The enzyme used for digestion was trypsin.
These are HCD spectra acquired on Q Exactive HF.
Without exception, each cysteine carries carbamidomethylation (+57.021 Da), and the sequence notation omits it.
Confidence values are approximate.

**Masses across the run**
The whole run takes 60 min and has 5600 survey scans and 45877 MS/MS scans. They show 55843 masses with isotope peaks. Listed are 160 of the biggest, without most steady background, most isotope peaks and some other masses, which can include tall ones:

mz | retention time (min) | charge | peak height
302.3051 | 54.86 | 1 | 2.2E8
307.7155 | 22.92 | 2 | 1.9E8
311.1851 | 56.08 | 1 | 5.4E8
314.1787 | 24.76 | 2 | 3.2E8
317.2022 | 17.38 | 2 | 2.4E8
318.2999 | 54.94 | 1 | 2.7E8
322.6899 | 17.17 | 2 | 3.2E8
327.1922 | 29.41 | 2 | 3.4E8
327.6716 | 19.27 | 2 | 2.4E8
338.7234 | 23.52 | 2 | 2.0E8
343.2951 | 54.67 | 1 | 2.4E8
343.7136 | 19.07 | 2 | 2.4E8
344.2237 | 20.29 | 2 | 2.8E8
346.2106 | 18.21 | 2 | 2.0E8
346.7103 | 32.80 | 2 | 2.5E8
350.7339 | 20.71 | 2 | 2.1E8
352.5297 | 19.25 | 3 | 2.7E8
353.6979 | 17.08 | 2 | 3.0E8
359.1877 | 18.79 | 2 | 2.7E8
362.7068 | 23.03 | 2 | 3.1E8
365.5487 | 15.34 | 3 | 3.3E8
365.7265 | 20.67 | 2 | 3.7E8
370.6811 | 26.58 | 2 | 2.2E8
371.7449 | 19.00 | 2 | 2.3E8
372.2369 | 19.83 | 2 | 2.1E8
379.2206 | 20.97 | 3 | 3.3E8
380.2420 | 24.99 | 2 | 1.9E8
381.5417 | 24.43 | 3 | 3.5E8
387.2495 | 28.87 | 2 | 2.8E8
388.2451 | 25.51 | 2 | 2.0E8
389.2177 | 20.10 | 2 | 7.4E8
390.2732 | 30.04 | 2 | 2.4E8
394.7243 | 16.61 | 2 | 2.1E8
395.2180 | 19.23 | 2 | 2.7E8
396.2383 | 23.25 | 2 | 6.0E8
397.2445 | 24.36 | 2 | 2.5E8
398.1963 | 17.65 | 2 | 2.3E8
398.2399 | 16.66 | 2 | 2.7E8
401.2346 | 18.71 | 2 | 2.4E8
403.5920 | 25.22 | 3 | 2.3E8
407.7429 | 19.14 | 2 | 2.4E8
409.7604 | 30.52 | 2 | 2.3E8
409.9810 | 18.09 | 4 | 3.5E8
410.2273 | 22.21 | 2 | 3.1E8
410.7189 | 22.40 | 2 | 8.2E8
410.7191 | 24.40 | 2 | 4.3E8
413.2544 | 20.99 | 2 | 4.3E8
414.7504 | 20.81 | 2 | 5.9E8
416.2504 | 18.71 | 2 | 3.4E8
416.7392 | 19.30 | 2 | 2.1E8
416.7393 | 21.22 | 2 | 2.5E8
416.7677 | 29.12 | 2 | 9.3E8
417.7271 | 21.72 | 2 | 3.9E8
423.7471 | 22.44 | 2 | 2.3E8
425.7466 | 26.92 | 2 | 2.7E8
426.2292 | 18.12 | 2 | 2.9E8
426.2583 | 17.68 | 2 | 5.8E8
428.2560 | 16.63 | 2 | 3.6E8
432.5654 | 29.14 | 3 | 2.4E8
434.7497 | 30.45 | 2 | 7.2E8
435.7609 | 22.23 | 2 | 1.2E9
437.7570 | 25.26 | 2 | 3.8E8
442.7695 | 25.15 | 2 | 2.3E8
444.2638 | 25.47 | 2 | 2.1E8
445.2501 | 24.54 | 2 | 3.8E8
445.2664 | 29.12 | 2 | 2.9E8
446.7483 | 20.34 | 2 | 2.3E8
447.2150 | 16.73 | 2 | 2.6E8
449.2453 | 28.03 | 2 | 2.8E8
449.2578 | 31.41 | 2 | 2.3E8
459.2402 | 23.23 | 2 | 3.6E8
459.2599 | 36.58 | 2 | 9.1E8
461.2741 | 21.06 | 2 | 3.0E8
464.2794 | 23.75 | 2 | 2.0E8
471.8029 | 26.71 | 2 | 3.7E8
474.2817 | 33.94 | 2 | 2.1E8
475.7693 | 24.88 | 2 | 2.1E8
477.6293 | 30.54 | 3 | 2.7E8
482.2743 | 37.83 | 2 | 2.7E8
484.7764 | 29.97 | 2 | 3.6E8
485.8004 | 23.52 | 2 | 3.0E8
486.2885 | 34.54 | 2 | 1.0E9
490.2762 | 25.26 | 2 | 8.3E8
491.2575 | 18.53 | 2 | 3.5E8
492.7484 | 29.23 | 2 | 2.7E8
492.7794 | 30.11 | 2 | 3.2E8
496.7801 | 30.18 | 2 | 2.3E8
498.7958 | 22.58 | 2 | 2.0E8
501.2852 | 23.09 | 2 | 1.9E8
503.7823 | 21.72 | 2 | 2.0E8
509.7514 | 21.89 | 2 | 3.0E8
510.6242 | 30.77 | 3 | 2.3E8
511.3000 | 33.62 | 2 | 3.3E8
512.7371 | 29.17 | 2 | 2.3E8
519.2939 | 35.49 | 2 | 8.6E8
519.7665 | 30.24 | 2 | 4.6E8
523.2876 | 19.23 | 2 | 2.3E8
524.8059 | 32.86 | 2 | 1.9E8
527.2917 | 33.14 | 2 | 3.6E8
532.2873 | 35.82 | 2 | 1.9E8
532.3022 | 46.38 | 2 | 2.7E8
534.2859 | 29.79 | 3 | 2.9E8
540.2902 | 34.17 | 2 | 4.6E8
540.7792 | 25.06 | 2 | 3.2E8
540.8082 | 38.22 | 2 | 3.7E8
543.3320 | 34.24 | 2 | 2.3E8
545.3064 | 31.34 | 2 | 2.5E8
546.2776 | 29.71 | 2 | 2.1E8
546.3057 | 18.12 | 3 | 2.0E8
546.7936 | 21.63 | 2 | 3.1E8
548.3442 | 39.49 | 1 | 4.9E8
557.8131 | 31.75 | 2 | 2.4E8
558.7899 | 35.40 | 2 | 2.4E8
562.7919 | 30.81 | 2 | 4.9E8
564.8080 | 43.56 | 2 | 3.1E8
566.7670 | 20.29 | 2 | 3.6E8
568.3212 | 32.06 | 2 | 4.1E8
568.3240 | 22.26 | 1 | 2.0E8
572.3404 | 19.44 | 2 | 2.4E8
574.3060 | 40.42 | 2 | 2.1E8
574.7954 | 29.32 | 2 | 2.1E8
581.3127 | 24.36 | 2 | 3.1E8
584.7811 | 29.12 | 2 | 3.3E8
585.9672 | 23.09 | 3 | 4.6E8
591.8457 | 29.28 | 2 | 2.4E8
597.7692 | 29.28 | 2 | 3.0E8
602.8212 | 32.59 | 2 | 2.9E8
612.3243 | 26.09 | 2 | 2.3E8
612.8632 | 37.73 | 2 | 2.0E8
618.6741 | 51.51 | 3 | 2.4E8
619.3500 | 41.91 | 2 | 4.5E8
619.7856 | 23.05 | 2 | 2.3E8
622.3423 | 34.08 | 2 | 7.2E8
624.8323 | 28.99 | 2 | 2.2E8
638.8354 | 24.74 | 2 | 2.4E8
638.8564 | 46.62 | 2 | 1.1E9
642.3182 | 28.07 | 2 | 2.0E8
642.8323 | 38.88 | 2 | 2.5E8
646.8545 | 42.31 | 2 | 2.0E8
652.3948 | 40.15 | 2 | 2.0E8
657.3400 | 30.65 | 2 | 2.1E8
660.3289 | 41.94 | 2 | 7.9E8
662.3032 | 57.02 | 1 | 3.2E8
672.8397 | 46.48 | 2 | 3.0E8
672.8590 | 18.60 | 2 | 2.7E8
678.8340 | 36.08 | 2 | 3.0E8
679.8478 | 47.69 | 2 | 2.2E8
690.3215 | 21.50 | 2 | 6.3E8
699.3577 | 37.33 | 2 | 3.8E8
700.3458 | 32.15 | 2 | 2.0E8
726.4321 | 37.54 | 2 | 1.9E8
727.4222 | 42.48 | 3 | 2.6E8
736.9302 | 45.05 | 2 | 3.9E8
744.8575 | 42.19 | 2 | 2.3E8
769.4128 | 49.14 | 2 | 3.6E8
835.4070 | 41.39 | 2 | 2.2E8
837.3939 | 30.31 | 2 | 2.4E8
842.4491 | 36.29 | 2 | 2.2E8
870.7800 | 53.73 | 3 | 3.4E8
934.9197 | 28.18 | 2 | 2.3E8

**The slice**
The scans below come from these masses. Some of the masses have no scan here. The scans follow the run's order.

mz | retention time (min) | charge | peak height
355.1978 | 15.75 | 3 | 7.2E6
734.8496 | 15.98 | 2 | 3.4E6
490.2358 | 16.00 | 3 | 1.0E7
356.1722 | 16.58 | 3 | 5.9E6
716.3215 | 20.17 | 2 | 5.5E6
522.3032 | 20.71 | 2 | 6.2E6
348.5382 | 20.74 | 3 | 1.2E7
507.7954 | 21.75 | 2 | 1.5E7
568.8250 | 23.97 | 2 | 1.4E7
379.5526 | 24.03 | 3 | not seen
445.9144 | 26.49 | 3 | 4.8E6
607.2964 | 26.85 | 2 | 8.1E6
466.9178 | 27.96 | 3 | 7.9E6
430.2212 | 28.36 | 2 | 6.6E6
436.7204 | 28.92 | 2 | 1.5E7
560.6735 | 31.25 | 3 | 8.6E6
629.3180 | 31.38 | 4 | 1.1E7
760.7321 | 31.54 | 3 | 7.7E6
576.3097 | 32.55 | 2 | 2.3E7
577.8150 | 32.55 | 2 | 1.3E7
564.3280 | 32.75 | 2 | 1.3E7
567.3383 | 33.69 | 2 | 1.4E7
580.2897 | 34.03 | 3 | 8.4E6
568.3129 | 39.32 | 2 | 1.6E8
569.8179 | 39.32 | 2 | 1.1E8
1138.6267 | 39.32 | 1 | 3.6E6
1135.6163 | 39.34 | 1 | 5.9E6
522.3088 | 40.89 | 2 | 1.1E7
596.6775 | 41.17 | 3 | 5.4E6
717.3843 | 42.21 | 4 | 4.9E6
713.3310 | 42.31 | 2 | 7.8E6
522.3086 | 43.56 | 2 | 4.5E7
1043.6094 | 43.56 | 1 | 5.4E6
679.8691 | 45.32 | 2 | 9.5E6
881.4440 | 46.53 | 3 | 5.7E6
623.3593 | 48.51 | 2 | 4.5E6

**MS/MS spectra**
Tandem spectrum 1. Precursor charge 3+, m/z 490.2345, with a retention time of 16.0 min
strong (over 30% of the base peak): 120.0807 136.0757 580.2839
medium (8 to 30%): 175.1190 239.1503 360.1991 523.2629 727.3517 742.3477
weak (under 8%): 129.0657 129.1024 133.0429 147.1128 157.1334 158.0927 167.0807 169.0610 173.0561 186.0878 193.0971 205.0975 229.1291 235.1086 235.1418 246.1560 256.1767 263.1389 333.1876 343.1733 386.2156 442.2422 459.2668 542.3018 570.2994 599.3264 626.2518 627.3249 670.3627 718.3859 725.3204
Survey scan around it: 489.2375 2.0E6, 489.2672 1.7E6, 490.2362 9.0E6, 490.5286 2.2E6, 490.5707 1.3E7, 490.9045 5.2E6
Matches:
  VREGQGDFGYNAR: 99%
Peaks accounted for:
- b2-NH3++, 120.0807
- y5, 580.2839
- immonium Y, 136.0757
- b7, 742.3477
- y4, 523.2629
- y3, 360.1991
- y1, 175.1190
- y6, 727.3517
- b2-NH3, 239.1503
- y2, 246.1560
- y3-NH3, 343.1733
- b2, 256.1767
- b5, 570.2994
- y1-NH3, 158.0927
- b6, 627.3249
- b4, 442.2422
- b7-NH3, 725.3204
- internal-GQ, 186.0878
- y2-NH3, 229.1291
- internal-GD, 173.0561
- a6, 599.3264
- internal-FG, 205.0975
- a5, 542.3018

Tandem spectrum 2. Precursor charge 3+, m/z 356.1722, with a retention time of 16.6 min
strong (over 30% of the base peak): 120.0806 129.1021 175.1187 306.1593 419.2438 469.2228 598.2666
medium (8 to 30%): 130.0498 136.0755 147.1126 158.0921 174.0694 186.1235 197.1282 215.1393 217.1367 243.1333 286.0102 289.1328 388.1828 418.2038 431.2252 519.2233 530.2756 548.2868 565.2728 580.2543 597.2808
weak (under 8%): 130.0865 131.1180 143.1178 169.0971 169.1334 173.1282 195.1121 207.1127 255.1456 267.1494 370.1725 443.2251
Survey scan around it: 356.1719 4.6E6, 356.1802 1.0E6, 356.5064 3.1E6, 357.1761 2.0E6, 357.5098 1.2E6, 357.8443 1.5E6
Matches:
  GKSDMEIMR: 99%
Peaks accounted for:
- y1, 175.1187
- y2, 306.1593
- y3, 419.2438
- y4-H2O, 530.2756
- b4, 388.1828
- y4, 548.2868
- y2-NH3, 289.1328
- internal-EI-CO, 215.1393
- b2, 186.1235
- y1-NH3, 158.0921
- internal-EI, 243.1333
- b5, 519.2233
- b3-H2O, 255.1456
- b4-H2O, 370.1725
- b2-NH3, 169.0971

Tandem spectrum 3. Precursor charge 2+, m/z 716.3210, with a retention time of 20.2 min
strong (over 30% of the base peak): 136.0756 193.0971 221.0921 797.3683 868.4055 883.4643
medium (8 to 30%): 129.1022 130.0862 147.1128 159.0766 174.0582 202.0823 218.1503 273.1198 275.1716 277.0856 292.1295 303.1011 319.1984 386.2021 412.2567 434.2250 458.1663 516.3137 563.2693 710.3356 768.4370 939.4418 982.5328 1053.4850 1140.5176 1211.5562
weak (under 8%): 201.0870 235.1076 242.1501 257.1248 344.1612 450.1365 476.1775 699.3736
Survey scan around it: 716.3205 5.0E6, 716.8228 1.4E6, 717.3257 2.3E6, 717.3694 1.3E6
Matches:
  GYASNAASFEDTAK: 99%
Peaks accounted for:
- a2, 193.0971
- b2, 221.0921
- y8, 868.4055
- immonium Y, 136.0756
- y7, 797.3683
- y9, 939.4418
- y11, 1140.5176
- b3, 292.1295
- y6, 710.3356
- y10, 1053.4850
- y1, 147.1128
- y4, 434.2250
- y1-H2O, 129.1022
- y3, 319.1984
- y5, 563.2693
- internal-ASN, 273.1198
- y12, 1211.5562
- internal-SN, 202.0823
- internal-AS, 159.0766
- y1-NH3, 130.0862
- y2, 218.1503
- b5-NH3, 476.1775
- internal-YA, 235.1076
- internal-NAA, 257.1248

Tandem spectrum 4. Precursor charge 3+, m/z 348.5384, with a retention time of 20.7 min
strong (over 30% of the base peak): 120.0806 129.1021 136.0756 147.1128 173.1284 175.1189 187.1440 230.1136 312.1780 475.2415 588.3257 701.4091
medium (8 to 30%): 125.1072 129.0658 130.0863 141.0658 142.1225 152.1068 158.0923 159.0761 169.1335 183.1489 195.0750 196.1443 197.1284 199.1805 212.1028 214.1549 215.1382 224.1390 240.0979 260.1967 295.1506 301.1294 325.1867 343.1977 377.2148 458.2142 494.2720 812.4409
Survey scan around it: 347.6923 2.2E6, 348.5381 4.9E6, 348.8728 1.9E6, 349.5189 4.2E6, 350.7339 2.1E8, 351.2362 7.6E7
Matches:
  LTQLLYHR: 99%
Peaks accounted for:
- y1, 175.1189
- y5, 701.4091
- y4, 588.3257
- y3, 475.2415
- internal-TQ, 230.1136
- immonium Y, 136.0756
- y2, 312.1780
- a2, 187.1440
- b2-H2O, 197.1284
- y2-NH3, 295.1506
- b3, 343.1977
- internal-TQ-H2O, 212.1028
- y1-NH3, 158.0923
- y6-NH3, 812.4409
- b3-H2O, 325.1867
- b2, 215.1382
- internal-YH, 301.1294
- y3-NH3, 458.2142

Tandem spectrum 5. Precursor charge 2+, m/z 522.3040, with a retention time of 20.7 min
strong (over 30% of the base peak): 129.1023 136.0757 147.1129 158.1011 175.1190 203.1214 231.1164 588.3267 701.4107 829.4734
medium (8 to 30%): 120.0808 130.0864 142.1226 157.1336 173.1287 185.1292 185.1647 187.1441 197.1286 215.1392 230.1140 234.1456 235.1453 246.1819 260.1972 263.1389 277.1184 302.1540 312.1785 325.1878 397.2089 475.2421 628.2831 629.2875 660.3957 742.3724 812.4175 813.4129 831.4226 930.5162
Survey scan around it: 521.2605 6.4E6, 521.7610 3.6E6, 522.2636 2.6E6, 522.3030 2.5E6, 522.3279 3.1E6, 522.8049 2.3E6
Same neutral mass as scan 4, at another charge and at about the same time. The peaks in common include scan 4's b2, y1, y2, y3, y4 and y5.
Matches:
  LTQLLYHR: 99%
Peaks accounted for:
- immonium Y, 136.0757
- y1, 175.1190
- y5, 701.4107
- y4, 588.3267
- y6, 829.4734
- y3, 475.2421
- a2, 187.1441
- b2-H2O, 197.1286
- y7, 930.5162
- b2, 215.1392
- y2, 312.1785
- b3-H2O, 325.1878

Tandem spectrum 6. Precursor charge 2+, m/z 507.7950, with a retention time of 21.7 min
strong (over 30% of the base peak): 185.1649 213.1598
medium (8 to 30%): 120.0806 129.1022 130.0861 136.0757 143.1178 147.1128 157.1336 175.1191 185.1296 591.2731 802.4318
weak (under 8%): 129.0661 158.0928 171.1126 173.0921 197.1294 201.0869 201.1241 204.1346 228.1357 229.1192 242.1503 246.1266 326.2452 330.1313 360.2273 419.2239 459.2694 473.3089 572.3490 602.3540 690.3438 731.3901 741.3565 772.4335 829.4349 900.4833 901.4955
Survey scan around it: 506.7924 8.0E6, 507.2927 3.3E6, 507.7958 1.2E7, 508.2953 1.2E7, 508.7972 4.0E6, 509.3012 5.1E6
Matches:
  IVAEELNVK: 99%
Peaks accounted for:
- a2, 185.1649
- b2, 213.1598
- y1-H2O, 129.1022
- y7, 802.4318
- y1, 147.1128
- internal-VA-CO, 143.1178
- y1-NH3, 130.0861
- internal-AEE, 330.1313
- internal-AE, 201.0869
- internal-VA, 171.1126
- y3, 360.2273
- y6, 731.3901
- internal-LN, 228.1357
- y8, 901.4955
- y5, 602.3540
- y4, 473.3089
- internal-AE-CO, 173.0921

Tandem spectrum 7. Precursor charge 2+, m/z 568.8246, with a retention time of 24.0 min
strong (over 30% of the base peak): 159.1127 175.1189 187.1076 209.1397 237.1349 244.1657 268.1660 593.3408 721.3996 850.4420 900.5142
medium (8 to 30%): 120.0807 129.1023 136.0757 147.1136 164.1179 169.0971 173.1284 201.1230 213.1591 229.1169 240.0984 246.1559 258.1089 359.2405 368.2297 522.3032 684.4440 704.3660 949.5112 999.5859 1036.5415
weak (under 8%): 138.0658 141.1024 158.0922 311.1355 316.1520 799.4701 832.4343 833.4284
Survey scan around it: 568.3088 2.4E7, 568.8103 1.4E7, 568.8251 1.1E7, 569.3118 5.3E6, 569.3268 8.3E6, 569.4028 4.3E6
Matches:
  HVTDVSLPLR: 99%
Peaks accounted for:
- a2, 209.1397
- b2, 237.1349
- y8, 900.5142
- y1, 175.1189
- y6, 684.4440
- y9, 999.5859
- y3-NH3, 368.2297
- internal-VTD, 316.1520
- y1-NH3, 158.0922
- y7, 799.4701

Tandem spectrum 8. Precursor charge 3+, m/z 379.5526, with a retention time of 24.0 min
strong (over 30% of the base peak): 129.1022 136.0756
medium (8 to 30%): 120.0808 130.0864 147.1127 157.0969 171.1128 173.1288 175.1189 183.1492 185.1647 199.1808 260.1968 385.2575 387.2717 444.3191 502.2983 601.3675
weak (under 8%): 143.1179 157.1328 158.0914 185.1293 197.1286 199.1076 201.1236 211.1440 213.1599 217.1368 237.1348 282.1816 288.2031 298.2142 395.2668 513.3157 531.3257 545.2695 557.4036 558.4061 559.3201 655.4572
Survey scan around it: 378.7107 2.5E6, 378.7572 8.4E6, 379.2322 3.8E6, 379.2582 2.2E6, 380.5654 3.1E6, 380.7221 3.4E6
Matches:
  HVTDVSLPLR: 90%
Peaks accounted for:
- y1, 175.1189
- y3, 385.2575
- y2, 288.2031
- b2, 237.1348
- y1-NH3, 158.0914

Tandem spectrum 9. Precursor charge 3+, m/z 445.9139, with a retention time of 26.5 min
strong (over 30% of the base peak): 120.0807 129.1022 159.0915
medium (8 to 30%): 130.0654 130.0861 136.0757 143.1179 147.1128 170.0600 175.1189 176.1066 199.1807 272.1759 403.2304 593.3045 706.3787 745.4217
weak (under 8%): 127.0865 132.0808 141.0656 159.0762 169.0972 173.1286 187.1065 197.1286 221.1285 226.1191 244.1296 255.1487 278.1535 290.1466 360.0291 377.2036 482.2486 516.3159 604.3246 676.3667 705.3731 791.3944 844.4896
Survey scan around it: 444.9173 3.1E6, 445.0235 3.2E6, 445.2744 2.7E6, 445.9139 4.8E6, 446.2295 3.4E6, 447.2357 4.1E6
Matches:
  FTDKVTQLIDR: 99%
Peaks accounted for:
- immonium F, 120.0807
- y1, 175.1189
- y6, 745.4217
- y3, 403.2304
- y4, 516.3159
- a2, 221.1285
- y7, 844.4896
- y2, 290.1466

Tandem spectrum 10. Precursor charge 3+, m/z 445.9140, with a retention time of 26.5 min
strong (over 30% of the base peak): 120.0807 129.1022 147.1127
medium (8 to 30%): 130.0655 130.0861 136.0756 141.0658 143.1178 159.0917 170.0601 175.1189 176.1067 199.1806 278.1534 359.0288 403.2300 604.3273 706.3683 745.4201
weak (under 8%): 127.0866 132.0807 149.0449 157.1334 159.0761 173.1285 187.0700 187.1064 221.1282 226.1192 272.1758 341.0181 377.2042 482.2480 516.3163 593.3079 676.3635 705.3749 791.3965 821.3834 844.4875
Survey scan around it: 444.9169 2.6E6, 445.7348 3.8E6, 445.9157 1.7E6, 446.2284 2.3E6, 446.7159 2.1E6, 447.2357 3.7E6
Same precursor as scan 9 and at about the same time. Recurring here: that scan's y1, y3, y4, y6 and y7.
Matches:
  FTDKVTQLIDR: 99%
Peaks accounted for:
- immonium F, 120.0807
- y1, 175.1189
- y6, 745.4201
- y3, 403.2300
- y4, 516.3163
- y7, 844.4875
- a2, 221.1282

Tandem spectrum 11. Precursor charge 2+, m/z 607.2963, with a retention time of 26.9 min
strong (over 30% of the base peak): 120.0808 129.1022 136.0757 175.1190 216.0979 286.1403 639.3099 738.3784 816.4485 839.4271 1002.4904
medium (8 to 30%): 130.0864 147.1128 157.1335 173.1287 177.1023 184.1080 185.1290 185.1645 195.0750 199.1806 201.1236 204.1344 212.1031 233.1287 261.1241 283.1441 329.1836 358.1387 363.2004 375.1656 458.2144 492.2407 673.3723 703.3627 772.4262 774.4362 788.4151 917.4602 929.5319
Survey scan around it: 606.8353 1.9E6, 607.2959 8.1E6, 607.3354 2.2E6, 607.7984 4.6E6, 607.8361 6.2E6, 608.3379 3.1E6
Matches:
  NPYTVFESTR: 99%
Peaks accounted for:
- y7, 839.4271
- immonium Y, 136.0757
- y5, 639.3099
- immonium F, 120.0808
- y6, 738.3784
- y8, 1002.4904
- y1, 175.1190
- internal-PY-CO, 233.1287
- y4, 492.2407
- b3-NH3, 358.1387
- y3, 363.2004
- a2, 184.1080
- b2-NH3, 195.0750
- b3, 375.1656
- b2, 212.1031
- internal-PY, 261.1241
- internal-TV-CO, 173.1287
- internal-TV, 201.1236
Further peaks fit a co-eluting peptide: ADVLIEDQLAK/2 at m/z 607.83, with y1 147.1128, b3 286.1403, y6 703.3627, y7 816.4485, y8 929.5319

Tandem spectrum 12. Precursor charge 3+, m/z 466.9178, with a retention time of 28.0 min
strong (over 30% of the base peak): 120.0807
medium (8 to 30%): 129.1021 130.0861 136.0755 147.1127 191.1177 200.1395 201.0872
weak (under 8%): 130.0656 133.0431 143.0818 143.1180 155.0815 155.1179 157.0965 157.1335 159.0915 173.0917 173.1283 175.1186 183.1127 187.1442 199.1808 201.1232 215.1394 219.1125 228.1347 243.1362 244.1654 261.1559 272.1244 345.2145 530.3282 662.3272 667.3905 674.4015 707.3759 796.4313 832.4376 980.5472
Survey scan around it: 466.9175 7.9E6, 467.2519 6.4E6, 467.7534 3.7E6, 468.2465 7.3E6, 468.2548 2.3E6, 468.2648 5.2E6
Matches:
  FAAEALEHGLGGVK: 90%
Peaks accounted for:
- immonium F, 120.0807
- y1-H2O, 129.1021
- a2, 191.1177
- y1, 147.1127
- y1-NH3, 130.0861
- internal-AE, 201.0872
- b2, 219.1125
- internal-AAE, 272.1244
- internal-AE-CO, 173.0917
- internal-AA, 143.0818
- y7, 667.3905
- y6, 530.3282
- internal-LE-CO, 215.1394
- internal-GV, 157.0965
- y8, 796.4313
- internal-GLG, 228.1347
- internal-LE, 243.1362
- y10, 980.5472

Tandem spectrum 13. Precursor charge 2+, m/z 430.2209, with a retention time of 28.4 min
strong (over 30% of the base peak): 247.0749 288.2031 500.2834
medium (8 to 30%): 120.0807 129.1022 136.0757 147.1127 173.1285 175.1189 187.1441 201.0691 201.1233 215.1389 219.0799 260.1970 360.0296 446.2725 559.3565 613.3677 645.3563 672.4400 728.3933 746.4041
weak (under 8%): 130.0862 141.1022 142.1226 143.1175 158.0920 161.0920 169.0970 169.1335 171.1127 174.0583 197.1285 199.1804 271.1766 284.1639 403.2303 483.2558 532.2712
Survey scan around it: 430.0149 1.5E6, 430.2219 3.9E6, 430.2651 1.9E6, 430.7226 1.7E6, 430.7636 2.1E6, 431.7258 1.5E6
Matches:
  MDIPDLR: 99%
Peaks accounted for:
- y2, 288.2031
- y4, 500.2834
- b2, 247.0749
- y1, 175.1189
- a2, 219.0799
- y6, 728.3933
- y5, 613.3677
- y2-NH3, 271.1766
- y3, 403.2303
- y1-NH3, 158.0920
- y4-NH3, 483.2558

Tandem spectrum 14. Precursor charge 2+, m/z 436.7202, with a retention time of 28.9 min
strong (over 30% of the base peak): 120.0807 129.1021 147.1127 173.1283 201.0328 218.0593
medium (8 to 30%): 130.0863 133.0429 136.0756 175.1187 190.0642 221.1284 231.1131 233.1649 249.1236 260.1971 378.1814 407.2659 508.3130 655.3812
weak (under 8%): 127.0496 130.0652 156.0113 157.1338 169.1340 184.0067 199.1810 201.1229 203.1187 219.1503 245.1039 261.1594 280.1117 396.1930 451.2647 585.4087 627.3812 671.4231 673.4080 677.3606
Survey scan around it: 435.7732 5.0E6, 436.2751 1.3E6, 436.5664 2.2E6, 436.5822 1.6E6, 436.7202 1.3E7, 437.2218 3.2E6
Matches:
  GCFTFIK: 99%
Peaks accounted for:
- immonium F, 120.0807
- y1, 147.1127
- y1-H2O, 129.1021
- b2, 218.0593
- y1-NH3, 130.0863
- internal-FTF-H2O, 378.1814
- y5, 655.3812
- y2, 260.1971
- internal-FT, 249.1236
- a2, 190.0642
- internal-FT-H2O, 231.1131
- y4, 508.3130
- internal-FI-CO, 233.1649
- y3, 407.2659
- internal-FT-CO, 221.1284
- immonium C(cam), 133.0429
- internal-FTF, 396.1930
- internal-FI, 261.1594

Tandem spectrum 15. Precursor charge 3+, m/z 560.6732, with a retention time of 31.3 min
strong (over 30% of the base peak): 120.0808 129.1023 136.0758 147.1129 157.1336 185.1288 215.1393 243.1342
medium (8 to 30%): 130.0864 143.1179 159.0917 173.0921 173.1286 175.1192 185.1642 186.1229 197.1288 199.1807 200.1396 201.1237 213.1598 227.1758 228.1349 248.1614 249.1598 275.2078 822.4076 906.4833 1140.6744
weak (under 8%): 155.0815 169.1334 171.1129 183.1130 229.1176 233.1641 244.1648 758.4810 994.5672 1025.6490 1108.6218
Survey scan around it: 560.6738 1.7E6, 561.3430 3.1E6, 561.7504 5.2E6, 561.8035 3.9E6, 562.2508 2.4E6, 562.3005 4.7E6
Matches:
  ALLELDAELRPALKK: 90%
Peaks accounted for:
- a2, 157.1336
- y1-H2O, 129.1023
- y1, 147.1129
- b2, 185.1288
- y1-NH3, 130.0864
- y10, 1140.6744
- y2, 275.2078
- y9, 1025.6490

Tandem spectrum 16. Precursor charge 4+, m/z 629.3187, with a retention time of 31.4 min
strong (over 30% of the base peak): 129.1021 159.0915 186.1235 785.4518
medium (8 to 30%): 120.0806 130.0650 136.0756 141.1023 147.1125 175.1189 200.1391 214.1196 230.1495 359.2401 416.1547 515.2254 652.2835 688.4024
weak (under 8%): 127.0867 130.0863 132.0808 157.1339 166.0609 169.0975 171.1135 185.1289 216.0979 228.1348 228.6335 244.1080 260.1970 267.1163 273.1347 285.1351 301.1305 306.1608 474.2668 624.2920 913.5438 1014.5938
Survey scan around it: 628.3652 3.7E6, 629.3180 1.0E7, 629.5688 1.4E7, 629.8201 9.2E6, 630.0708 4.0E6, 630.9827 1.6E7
Matches:
  HYDVHNLYGWSQTKPTLDALR: 99%
Peaks accounted for:
- y7, 785.4518
- immonium W, 159.0915
- immonium Y, 136.0756
- y1, 175.1189
- b4, 515.2254
- y3, 359.2401
- internal-TK, 230.1495
- internal-NL-CO, 200.1391
- b3, 416.1547
- b5, 652.2835
- y6, 688.4024
- internal-NL, 228.1348
- b2, 301.1305
- y4-H2O++, 228.6335
- internal-AL, 185.1289
- a2, 273.1347
- y4, 474.2668
- y8, 913.5438
- internal-AL-CO, 157.1339
- internal-GW, 244.1080
- y9, 1014.5938
- internal-SQ, 216.0979
- a5, 624.2920

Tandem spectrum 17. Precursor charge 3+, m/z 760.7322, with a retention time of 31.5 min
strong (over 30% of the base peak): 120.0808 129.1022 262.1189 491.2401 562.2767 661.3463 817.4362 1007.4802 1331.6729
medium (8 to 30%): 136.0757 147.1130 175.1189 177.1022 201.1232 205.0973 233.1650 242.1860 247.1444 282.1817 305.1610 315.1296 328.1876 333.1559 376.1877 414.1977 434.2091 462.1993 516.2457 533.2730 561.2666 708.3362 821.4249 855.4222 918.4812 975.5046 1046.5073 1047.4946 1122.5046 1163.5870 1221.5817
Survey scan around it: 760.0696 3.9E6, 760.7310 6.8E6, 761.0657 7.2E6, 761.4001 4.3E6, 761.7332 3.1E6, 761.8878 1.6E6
Matches:
  FGGAEVFIKPASTGTGVVAGGAMR: 99%
Peaks accounted for:
- immonium F, 120.0808
- y7, 661.3463
- y6, 562.2767
- y15, 1331.6729
- y5, 491.2401
- b3, 262.1189
- y9, 817.4362
- b2, 205.0973
- y1, 175.1189
- b5, 462.1993
- a4, 305.1610
- y11, 975.5046
- b6, 561.2666
- b4, 333.1559
- internal-VF, 247.1444
- internal-GGAE, 315.1296
- y13, 1163.5870
- internal-EVF, 376.1877
- y10, 918.4812
- internal-IK, 242.1860
- internal-PASTG, 414.1977
- a6, 533.2730
- b8, 821.4249
- b7, 708.3362
- a2, 177.1022

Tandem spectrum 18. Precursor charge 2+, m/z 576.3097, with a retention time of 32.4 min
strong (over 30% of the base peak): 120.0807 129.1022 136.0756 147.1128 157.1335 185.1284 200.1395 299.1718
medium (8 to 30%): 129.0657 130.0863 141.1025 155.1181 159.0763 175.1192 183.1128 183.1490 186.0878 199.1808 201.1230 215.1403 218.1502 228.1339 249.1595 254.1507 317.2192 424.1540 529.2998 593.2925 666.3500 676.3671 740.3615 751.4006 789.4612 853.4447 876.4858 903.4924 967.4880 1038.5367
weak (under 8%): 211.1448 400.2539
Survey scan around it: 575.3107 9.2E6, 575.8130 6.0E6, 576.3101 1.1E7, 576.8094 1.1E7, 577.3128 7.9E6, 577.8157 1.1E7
Matches:
  IANLFEM(ox)VAK: 99%
Peaks accounted for:
- y2-H2O, 200.1395
- a2, 157.1335
- b2, 185.1284
- immonium F, 120.0807
- b3, 299.1718
- y1-H2O, 129.1022
- y1, 147.1128
- internal-NL, 228.1339
- y1-NH3, 130.0863
- internal-AN, 186.0878
- y6, 740.3615
- y6-CH4SO, 676.3671
- y5, 593.2925
- y2-NH3, 201.1230
- y8-CH4SO, 903.4924
- y2, 218.1502
- y8, 967.4880
- y9, 1038.5367
- y7, 853.4447
- internal-FEM(ox), 424.1540
- y3, 317.2192
- y5-CH4SO, 529.2998
- y4-CH4SO, 400.2539

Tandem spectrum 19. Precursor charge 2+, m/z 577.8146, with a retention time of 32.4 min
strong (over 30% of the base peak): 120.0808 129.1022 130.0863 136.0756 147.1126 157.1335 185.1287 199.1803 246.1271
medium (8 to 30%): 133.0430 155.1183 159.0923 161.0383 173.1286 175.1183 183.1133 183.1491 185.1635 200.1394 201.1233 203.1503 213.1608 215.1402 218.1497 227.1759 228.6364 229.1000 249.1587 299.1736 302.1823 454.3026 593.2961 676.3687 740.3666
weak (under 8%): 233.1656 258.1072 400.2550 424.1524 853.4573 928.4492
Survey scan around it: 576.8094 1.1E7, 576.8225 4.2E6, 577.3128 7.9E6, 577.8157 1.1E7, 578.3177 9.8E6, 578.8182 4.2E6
Matches:
  IANLFEM(ox)VAK isolated at M+3: 99%
Peaks accounted for:
- a2, 157.1335
- immonium F, 120.0808
- b2, 185.1287
- y1-H2O, 129.1022
- y1, 147.1126
- y1-NH3, 130.0863
- y2-NH3, 201.1233
- y6, 740.3666
- y2, 218.1497
- y2-H2O, 200.1394
- y6-CH4SO, 676.3687
- y5, 593.2961
- b3, 299.1736
- internal-FEM(ox), 424.1524
- y4-CH4SO, 400.2550
- y7, 853.4573

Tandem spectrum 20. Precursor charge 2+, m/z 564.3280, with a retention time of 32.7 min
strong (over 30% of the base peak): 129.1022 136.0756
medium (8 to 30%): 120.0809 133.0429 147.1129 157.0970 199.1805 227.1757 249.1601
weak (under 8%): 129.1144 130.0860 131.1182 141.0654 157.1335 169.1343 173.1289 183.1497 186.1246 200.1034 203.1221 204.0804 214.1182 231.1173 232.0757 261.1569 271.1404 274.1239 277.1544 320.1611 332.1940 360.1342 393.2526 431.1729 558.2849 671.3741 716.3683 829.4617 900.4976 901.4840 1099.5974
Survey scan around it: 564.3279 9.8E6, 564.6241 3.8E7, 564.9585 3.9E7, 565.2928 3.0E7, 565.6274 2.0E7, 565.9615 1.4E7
Matches:
  LLMVLPEANK: 99%
Peaks accounted for:
- y1-H2O, 129.1022
- a2, 199.1805
- y1, 147.1129
- b2, 227.1757
- y5, 558.2849
- y1-NH3, 130.0860
- y6, 671.3741
- y8, 901.4840
- y2, 261.1569
- y3, 332.1940

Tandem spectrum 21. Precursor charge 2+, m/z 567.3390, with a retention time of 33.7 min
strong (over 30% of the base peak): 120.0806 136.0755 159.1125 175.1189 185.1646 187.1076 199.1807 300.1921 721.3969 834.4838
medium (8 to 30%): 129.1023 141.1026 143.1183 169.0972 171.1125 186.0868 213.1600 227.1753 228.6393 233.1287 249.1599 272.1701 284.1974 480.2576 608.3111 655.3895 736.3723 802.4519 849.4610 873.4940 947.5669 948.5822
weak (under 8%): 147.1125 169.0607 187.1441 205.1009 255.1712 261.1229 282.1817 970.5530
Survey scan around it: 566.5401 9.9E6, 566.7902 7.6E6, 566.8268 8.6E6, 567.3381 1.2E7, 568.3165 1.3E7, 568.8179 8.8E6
Matches:
  SVLLLQAYAR: 99%
Peaks accounted for:
- a2, 159.1125
- immonium Y, 136.0755
- internal-VL-CO, 185.1646
- b2, 187.1076
- y1, 175.1189
- y6, 721.3969
- internal-LL-CO, 199.1807
- b3, 300.1921
- y7, 834.4838
- y5, 608.3111
- internal-VL, 213.1600
- internal-LL, 227.1753
- y8, 947.5669
- b2-H2O, 169.0972
- y4, 480.2576
- b3-H2O, 282.1817

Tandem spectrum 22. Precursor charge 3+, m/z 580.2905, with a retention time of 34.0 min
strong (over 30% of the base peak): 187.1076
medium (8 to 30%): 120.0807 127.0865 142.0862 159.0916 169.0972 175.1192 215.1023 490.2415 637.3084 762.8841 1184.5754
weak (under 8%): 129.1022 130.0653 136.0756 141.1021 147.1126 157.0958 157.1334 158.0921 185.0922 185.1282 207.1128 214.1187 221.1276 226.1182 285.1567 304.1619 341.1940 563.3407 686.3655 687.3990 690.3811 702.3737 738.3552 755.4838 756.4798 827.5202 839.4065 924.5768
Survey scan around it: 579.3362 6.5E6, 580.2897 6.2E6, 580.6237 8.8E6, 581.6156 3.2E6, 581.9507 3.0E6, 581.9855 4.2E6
Matches:
  DVPSRPFTTTFWER: 99%
Peaks accounted for:
- a2, 187.1076
- immonium F, 120.0807
- y1, 175.1192
- y3, 490.2415
- y4, 637.3084
- b2, 215.1023
- immonium W, 159.0916
- y12++, 762.8841
- y9, 1184.5754
- y5, 738.3552
- internal-PSR, 341.1940
- y6, 839.4065
- internal-PSRPFT, 686.3655
- internal-PS-CO, 157.0958
- y1-NH3, 158.0921
- internal-PS, 185.0922
- y2, 304.1619

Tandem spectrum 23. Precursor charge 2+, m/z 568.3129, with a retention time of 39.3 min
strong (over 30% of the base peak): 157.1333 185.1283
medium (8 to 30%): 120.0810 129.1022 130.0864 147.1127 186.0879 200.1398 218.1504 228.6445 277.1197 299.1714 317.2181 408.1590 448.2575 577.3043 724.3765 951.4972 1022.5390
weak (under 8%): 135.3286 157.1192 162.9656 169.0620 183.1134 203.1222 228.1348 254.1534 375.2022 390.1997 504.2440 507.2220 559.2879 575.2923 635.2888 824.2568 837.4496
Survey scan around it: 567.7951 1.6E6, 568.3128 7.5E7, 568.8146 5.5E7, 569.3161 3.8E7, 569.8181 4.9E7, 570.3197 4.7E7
Compared with scan 18, the neutral mass is about 15.99 Da lighter. Recurring here: that scan's b2, b3, y1, y2 and y3. Moved by the same mass: that scan's y5 to 577.3043, y6 to 724.3765, y7 to 837.4496, y8 to 951.4972, y9 to 1022.5390.
Matches:
  IANLFEMVAK: 99%
Peaks accounted for:
- a2, 157.1333
- b2, 185.1283
- y2-H2O, 200.1398
- b3, 299.1714
- y6, 724.3765
- y2, 218.1504
- immonium F, 120.0810
- y1, 147.1127
- y1-H2O, 129.1022
- internal-FE, 277.1197
- y3, 317.2181
- y4, 448.2575
- y5, 577.3043
- internal-FEM, 408.1590
- y8, 951.4972
- y1-NH3, 130.0864
- y9, 1022.5390
- internal-AN, 186.0879
- y7, 837.4496
- y5-H2O, 559.2879
- internal-NLFE, 504.2440
- internal-NL, 228.1348
- internal-LFE, 390.1997
- internal-NLF, 375.2022

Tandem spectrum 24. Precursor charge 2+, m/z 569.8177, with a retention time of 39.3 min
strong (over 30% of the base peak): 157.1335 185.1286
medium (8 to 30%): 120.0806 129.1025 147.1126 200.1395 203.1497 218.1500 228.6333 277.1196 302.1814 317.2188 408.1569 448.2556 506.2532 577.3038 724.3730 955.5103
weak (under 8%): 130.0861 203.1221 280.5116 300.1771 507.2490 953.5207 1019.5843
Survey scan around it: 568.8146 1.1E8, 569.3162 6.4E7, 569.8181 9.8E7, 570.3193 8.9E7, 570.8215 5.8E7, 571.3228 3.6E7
Matches:
  IANLFEMVAK isolated at M+3: 99%
Peaks accounted for:
- a2, 157.1335
- b2, 185.1286
- y2, 218.1500
- y6, 724.3730
- immonium F, 120.0806
- y1-H2O, 129.1025
- y1, 147.1126
- y2-H2O, 200.1395
- internal-FE, 277.1196
- y3, 317.2188
- internal-FEM, 408.1569
- y5, 577.3038
- y4, 448.2556
- y1-NH3, 130.0861

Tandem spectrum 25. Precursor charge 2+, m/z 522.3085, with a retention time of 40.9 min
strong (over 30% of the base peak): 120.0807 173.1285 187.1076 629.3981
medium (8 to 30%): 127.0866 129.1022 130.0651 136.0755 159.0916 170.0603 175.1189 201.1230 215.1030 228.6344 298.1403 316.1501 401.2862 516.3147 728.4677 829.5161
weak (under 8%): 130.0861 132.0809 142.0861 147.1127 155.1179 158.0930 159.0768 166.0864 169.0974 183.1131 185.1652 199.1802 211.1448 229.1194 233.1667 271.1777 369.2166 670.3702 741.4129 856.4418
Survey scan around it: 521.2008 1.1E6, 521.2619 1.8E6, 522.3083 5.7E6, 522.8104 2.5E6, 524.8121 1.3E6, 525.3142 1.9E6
Matches:
  DVTVLDLLR: 99%
Peaks accounted for:
- a2, 187.1076
- y5, 629.3981
- internal-VT-CO, 173.1285
- y7, 829.5161
- b2, 215.1030
- y1, 175.1189
- b3-H2O, 298.1403
- y3, 401.2862
- y6, 728.4677
- internal-VT, 201.1230
- y4, 516.3147
- b3, 316.1501
- y2-NH3, 271.1777
- y1-NH3, 158.0930
- internal-LD, 229.1194
- internal-VT-H2O, 183.1131

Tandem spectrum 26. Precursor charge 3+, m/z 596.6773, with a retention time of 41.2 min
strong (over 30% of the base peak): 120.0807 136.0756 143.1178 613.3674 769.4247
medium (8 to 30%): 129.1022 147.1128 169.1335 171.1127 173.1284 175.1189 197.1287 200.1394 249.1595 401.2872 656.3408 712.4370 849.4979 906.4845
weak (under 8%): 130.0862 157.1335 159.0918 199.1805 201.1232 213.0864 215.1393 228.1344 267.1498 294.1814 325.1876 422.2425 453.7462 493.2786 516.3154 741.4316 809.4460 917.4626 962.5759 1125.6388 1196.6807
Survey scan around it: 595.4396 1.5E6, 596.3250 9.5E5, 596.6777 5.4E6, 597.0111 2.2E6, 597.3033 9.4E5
Matches:
  GLPPVQAYLHVPDIIR: 99%
Peaks accounted for:
- y5, 613.3674
- a2, 143.1178
- immonium Y, 136.0756
- y1, 175.1189
- y3, 401.2872
- y6, 712.4370
- y7, 849.4979
- internal-PV-CO, 169.1335
- internal-PPVQAY, 656.3408
- internal-PV, 197.1287
- b2, 171.1127
- internal-VQ-CO, 200.1394
- y8, 962.5759
- internal-PVQ, 325.1876
- internal-PPV, 294.1814
- y4, 516.3154
- y9, 1125.6388
- y10, 1196.6807
- internal-PPVQA, 493.2786
- internal-VQ, 228.1344
- internal-PD, 213.0864
- internal-PPVQ, 422.2425

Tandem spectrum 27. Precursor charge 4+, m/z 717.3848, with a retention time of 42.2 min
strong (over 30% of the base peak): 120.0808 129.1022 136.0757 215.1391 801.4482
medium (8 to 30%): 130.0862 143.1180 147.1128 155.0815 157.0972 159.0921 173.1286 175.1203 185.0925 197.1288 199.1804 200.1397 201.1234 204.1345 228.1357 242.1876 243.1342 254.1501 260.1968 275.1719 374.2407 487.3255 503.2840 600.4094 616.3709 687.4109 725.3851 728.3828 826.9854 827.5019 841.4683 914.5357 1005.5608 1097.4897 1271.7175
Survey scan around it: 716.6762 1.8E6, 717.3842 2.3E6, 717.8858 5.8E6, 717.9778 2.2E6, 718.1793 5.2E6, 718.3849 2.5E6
Matches: unknown

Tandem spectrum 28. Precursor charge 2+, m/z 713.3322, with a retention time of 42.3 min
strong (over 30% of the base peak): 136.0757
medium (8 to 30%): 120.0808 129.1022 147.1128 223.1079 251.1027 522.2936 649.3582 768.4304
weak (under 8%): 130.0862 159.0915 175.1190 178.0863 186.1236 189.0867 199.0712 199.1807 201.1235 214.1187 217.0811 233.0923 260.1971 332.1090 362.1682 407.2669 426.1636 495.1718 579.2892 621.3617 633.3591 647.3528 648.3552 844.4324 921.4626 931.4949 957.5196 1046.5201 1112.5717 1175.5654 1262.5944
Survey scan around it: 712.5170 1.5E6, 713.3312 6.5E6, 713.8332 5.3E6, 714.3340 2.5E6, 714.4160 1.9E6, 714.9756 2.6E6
Matches:
  YSEDYFVDFLK: 99%
Peaks accounted for:
- immonium Y, 136.0757
- immonium F, 120.0808
- a2, 223.1079
- y1-H2O, 129.1022
- y1, 147.1128
- b2, 251.1027
- y6, 768.4304
- y4, 522.2936
- y5, 621.3617
- y3, 407.2669
- b2-H2O, 233.0923
- y10, 1262.5944
- y8, 1046.5201
- y7, 931.4949
- y1-NH3, 130.0862
- internal-SED, 332.1090
- y9, 1175.5654
- y2, 260.1971
- internal-SE, 217.0811
- b4, 495.1718
- internal-SE-CO, 189.0867
- internal-DYF, 426.1636
- internal-SE-H2O, 199.0712

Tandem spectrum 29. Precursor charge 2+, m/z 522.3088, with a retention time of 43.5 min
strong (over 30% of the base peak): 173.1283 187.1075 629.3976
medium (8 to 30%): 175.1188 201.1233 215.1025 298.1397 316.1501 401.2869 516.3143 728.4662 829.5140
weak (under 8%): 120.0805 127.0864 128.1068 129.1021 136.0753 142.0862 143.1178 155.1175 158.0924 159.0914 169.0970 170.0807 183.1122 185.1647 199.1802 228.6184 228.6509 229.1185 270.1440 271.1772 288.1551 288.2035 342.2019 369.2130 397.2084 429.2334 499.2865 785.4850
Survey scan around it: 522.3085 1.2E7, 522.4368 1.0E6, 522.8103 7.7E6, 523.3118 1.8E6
The same precursor as scan 25, but 3 min later. Recurring here: that scan's b2, b3, y1, y3, y4, y5, y6 and y7.
Matches:
  DVTVLDLLR: 99%
Peaks accounted for:
- a2, 187.1075
- y5, 629.3976
- internal-VT-CO, 173.1283
- y7, 829.5140
- b2, 215.1025
- b3-H2O, 298.1397
- y3, 401.2869
- y1, 175.1188
- y6, 728.4662
- internal-VT, 201.1233
- y4, 516.3143
- b3, 316.1501
- b4-H2O, 397.2084
- y2-NH3, 271.1772
- internal-LDL, 342.2019
- internal-VT-H2O, 183.1122
- y2, 288.2035
- internal-LD, 229.1185
- y1-NH3, 158.0924
- internal-TVLD, 429.2334
- y4-NH3, 499.2865
- a3, 288.1551

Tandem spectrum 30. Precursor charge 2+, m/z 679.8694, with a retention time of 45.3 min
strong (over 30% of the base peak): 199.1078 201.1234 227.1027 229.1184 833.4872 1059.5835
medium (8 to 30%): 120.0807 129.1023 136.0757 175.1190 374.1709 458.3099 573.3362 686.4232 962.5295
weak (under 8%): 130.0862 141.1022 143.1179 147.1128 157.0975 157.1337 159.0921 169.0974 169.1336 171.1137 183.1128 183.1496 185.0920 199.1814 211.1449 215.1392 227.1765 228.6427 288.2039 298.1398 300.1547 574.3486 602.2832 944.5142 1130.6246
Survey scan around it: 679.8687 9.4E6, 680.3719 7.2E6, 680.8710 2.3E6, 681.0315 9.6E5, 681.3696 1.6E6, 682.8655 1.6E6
Matches:
  DLAPEFLDGLIR: 99%
Peaks accounted for:
- a2, 201.1234
- b2, 229.1184
- internal-PE, 227.1027
- y9, 1059.5835
- y7, 833.4872
- internal-PE-CO, 199.1078
- immonium F, 120.0807
- y4, 458.3099
- y8, 962.5295
- y1, 175.1190
- y6, 686.4232
- y5, 573.3362
- internal-PEF, 374.1709
- internal-AP-CO, 141.1022
- b3, 300.1547
- internal-AP, 169.0974
- internal-LI-CO, 199.1814
- y10, 1130.6246
- internal-PEFLD, 602.2832
- y2, 288.2039
- y8-H2O, 944.5142
- internal-LI, 227.1765
- internal-GL, 171.1137
- internal-GL-CO, 143.1179
- internal-APE, 298.1398

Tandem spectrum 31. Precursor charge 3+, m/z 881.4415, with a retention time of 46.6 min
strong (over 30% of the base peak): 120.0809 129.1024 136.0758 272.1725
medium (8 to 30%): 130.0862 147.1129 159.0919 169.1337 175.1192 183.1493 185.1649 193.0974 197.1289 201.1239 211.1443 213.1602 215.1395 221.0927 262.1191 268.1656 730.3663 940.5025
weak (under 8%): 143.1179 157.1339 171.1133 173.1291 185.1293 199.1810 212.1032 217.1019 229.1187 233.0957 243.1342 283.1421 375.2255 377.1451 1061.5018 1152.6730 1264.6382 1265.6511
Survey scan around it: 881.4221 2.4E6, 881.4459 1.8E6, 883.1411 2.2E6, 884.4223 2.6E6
Matches:
  FNDSVLTALGEDIADKDEFALLDK isolated at M+3: 60%
Peaks accounted for:
- immonium F, 120.0809
- y1-H2O, 129.1024
- y1, 147.1129
- y1-NH3, 130.0862
- b2, 262.1191
- y11 13C, 1265.6511
- b3, 377.1451
- y3, 375.2255
- y11, 1264.6382

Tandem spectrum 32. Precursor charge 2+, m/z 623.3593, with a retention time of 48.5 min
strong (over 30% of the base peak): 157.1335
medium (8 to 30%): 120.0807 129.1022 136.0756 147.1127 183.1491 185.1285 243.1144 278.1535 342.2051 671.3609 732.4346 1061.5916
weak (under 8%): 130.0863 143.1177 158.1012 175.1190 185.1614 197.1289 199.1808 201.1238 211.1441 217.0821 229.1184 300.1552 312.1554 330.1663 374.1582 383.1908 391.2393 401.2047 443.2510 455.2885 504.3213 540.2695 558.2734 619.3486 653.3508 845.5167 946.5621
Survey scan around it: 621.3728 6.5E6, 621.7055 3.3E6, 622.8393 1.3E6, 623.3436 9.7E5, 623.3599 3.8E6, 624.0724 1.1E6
Matches:
  AIDTLLDLIMK: 99%
Peaks accounted for:
- a2, 157.1335
- b2, 185.1285
- y1-H2O, 129.1022
- y9, 1061.5916
- y2, 278.1535
- internal-LLD, 342.2051
- y1, 147.1127
- y6, 732.4346
- internal-IDT-H2O, 312.1554
- internal-DT, 217.0821
- internal-ID, 229.1184
- b3, 300.1552
- y5, 619.3486
- internal-IDT, 330.1663
- y3, 391.2393
- y1-NH3, 130.0863
- y4, 504.3213
- y7, 845.5167
- b4, 401.2047
- internal-IDTL, 443.2510
- y8, 946.5621
- b4-H2O, 383.1908
- internal-LLDL, 455.2885
- internal-ID-CO, 201.1238

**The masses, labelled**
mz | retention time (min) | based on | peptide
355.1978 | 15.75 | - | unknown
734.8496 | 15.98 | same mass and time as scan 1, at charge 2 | VREGQGDFGYNAR
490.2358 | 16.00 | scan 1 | VREGQGDFGYNAR
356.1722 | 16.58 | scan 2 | GKSDMEIMR
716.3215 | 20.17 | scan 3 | GYASNAASFEDTAK
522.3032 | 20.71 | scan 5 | LTQLLYHR
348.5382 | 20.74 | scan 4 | LTQLLYHR
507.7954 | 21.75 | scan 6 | IVAEELNVK
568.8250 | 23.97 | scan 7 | HVTDVSLPLR
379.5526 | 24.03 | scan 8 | HVTDVSLPLR
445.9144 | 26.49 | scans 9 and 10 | FTDKVTQLIDR
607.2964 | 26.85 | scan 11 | NPYTVFESTR
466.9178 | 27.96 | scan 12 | FAAEALEHGLGGVK
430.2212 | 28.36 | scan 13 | MDIPDLR
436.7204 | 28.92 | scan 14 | GCFTFIK
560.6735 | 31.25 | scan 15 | ALLELDAELRPALKK
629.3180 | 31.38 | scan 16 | HYDVHNLYGWSQTKPTLDALR
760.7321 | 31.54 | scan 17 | FGGAEVFIKPASTGTGVVAGGAMR
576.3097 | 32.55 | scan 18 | IANLFEM(ox)VAK
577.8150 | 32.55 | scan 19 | IANLFEM(ox)VAK isolated at M+3
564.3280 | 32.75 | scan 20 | LLMVLPEANK
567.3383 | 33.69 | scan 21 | SVLLLQAYAR
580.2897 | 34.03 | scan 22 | DVPSRPFTTTFWER
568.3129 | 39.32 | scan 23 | IANLFEMVAK
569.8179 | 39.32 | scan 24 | IANLFEMVAK isolated at M+3
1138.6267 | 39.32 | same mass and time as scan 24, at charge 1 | IANLFEMVAK isolated at M+3
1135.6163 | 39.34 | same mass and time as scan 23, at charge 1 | IANLFEMVAK
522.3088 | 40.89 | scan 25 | DVTVLDLLR
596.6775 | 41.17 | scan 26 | GLPPVQAYLHVPDIIR
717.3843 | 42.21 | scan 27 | unknown
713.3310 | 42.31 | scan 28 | YSEDYFVDFLK
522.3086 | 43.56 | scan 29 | DVTVLDLLR
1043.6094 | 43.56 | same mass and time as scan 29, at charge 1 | DVTVLDLLR
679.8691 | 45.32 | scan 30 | DLAPEFLDGLIR
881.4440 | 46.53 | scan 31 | FNDSVLTALGEDIADKDEFALLDK isolated at M+3 (uncertain)
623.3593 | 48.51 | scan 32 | AIDTLLDLIMK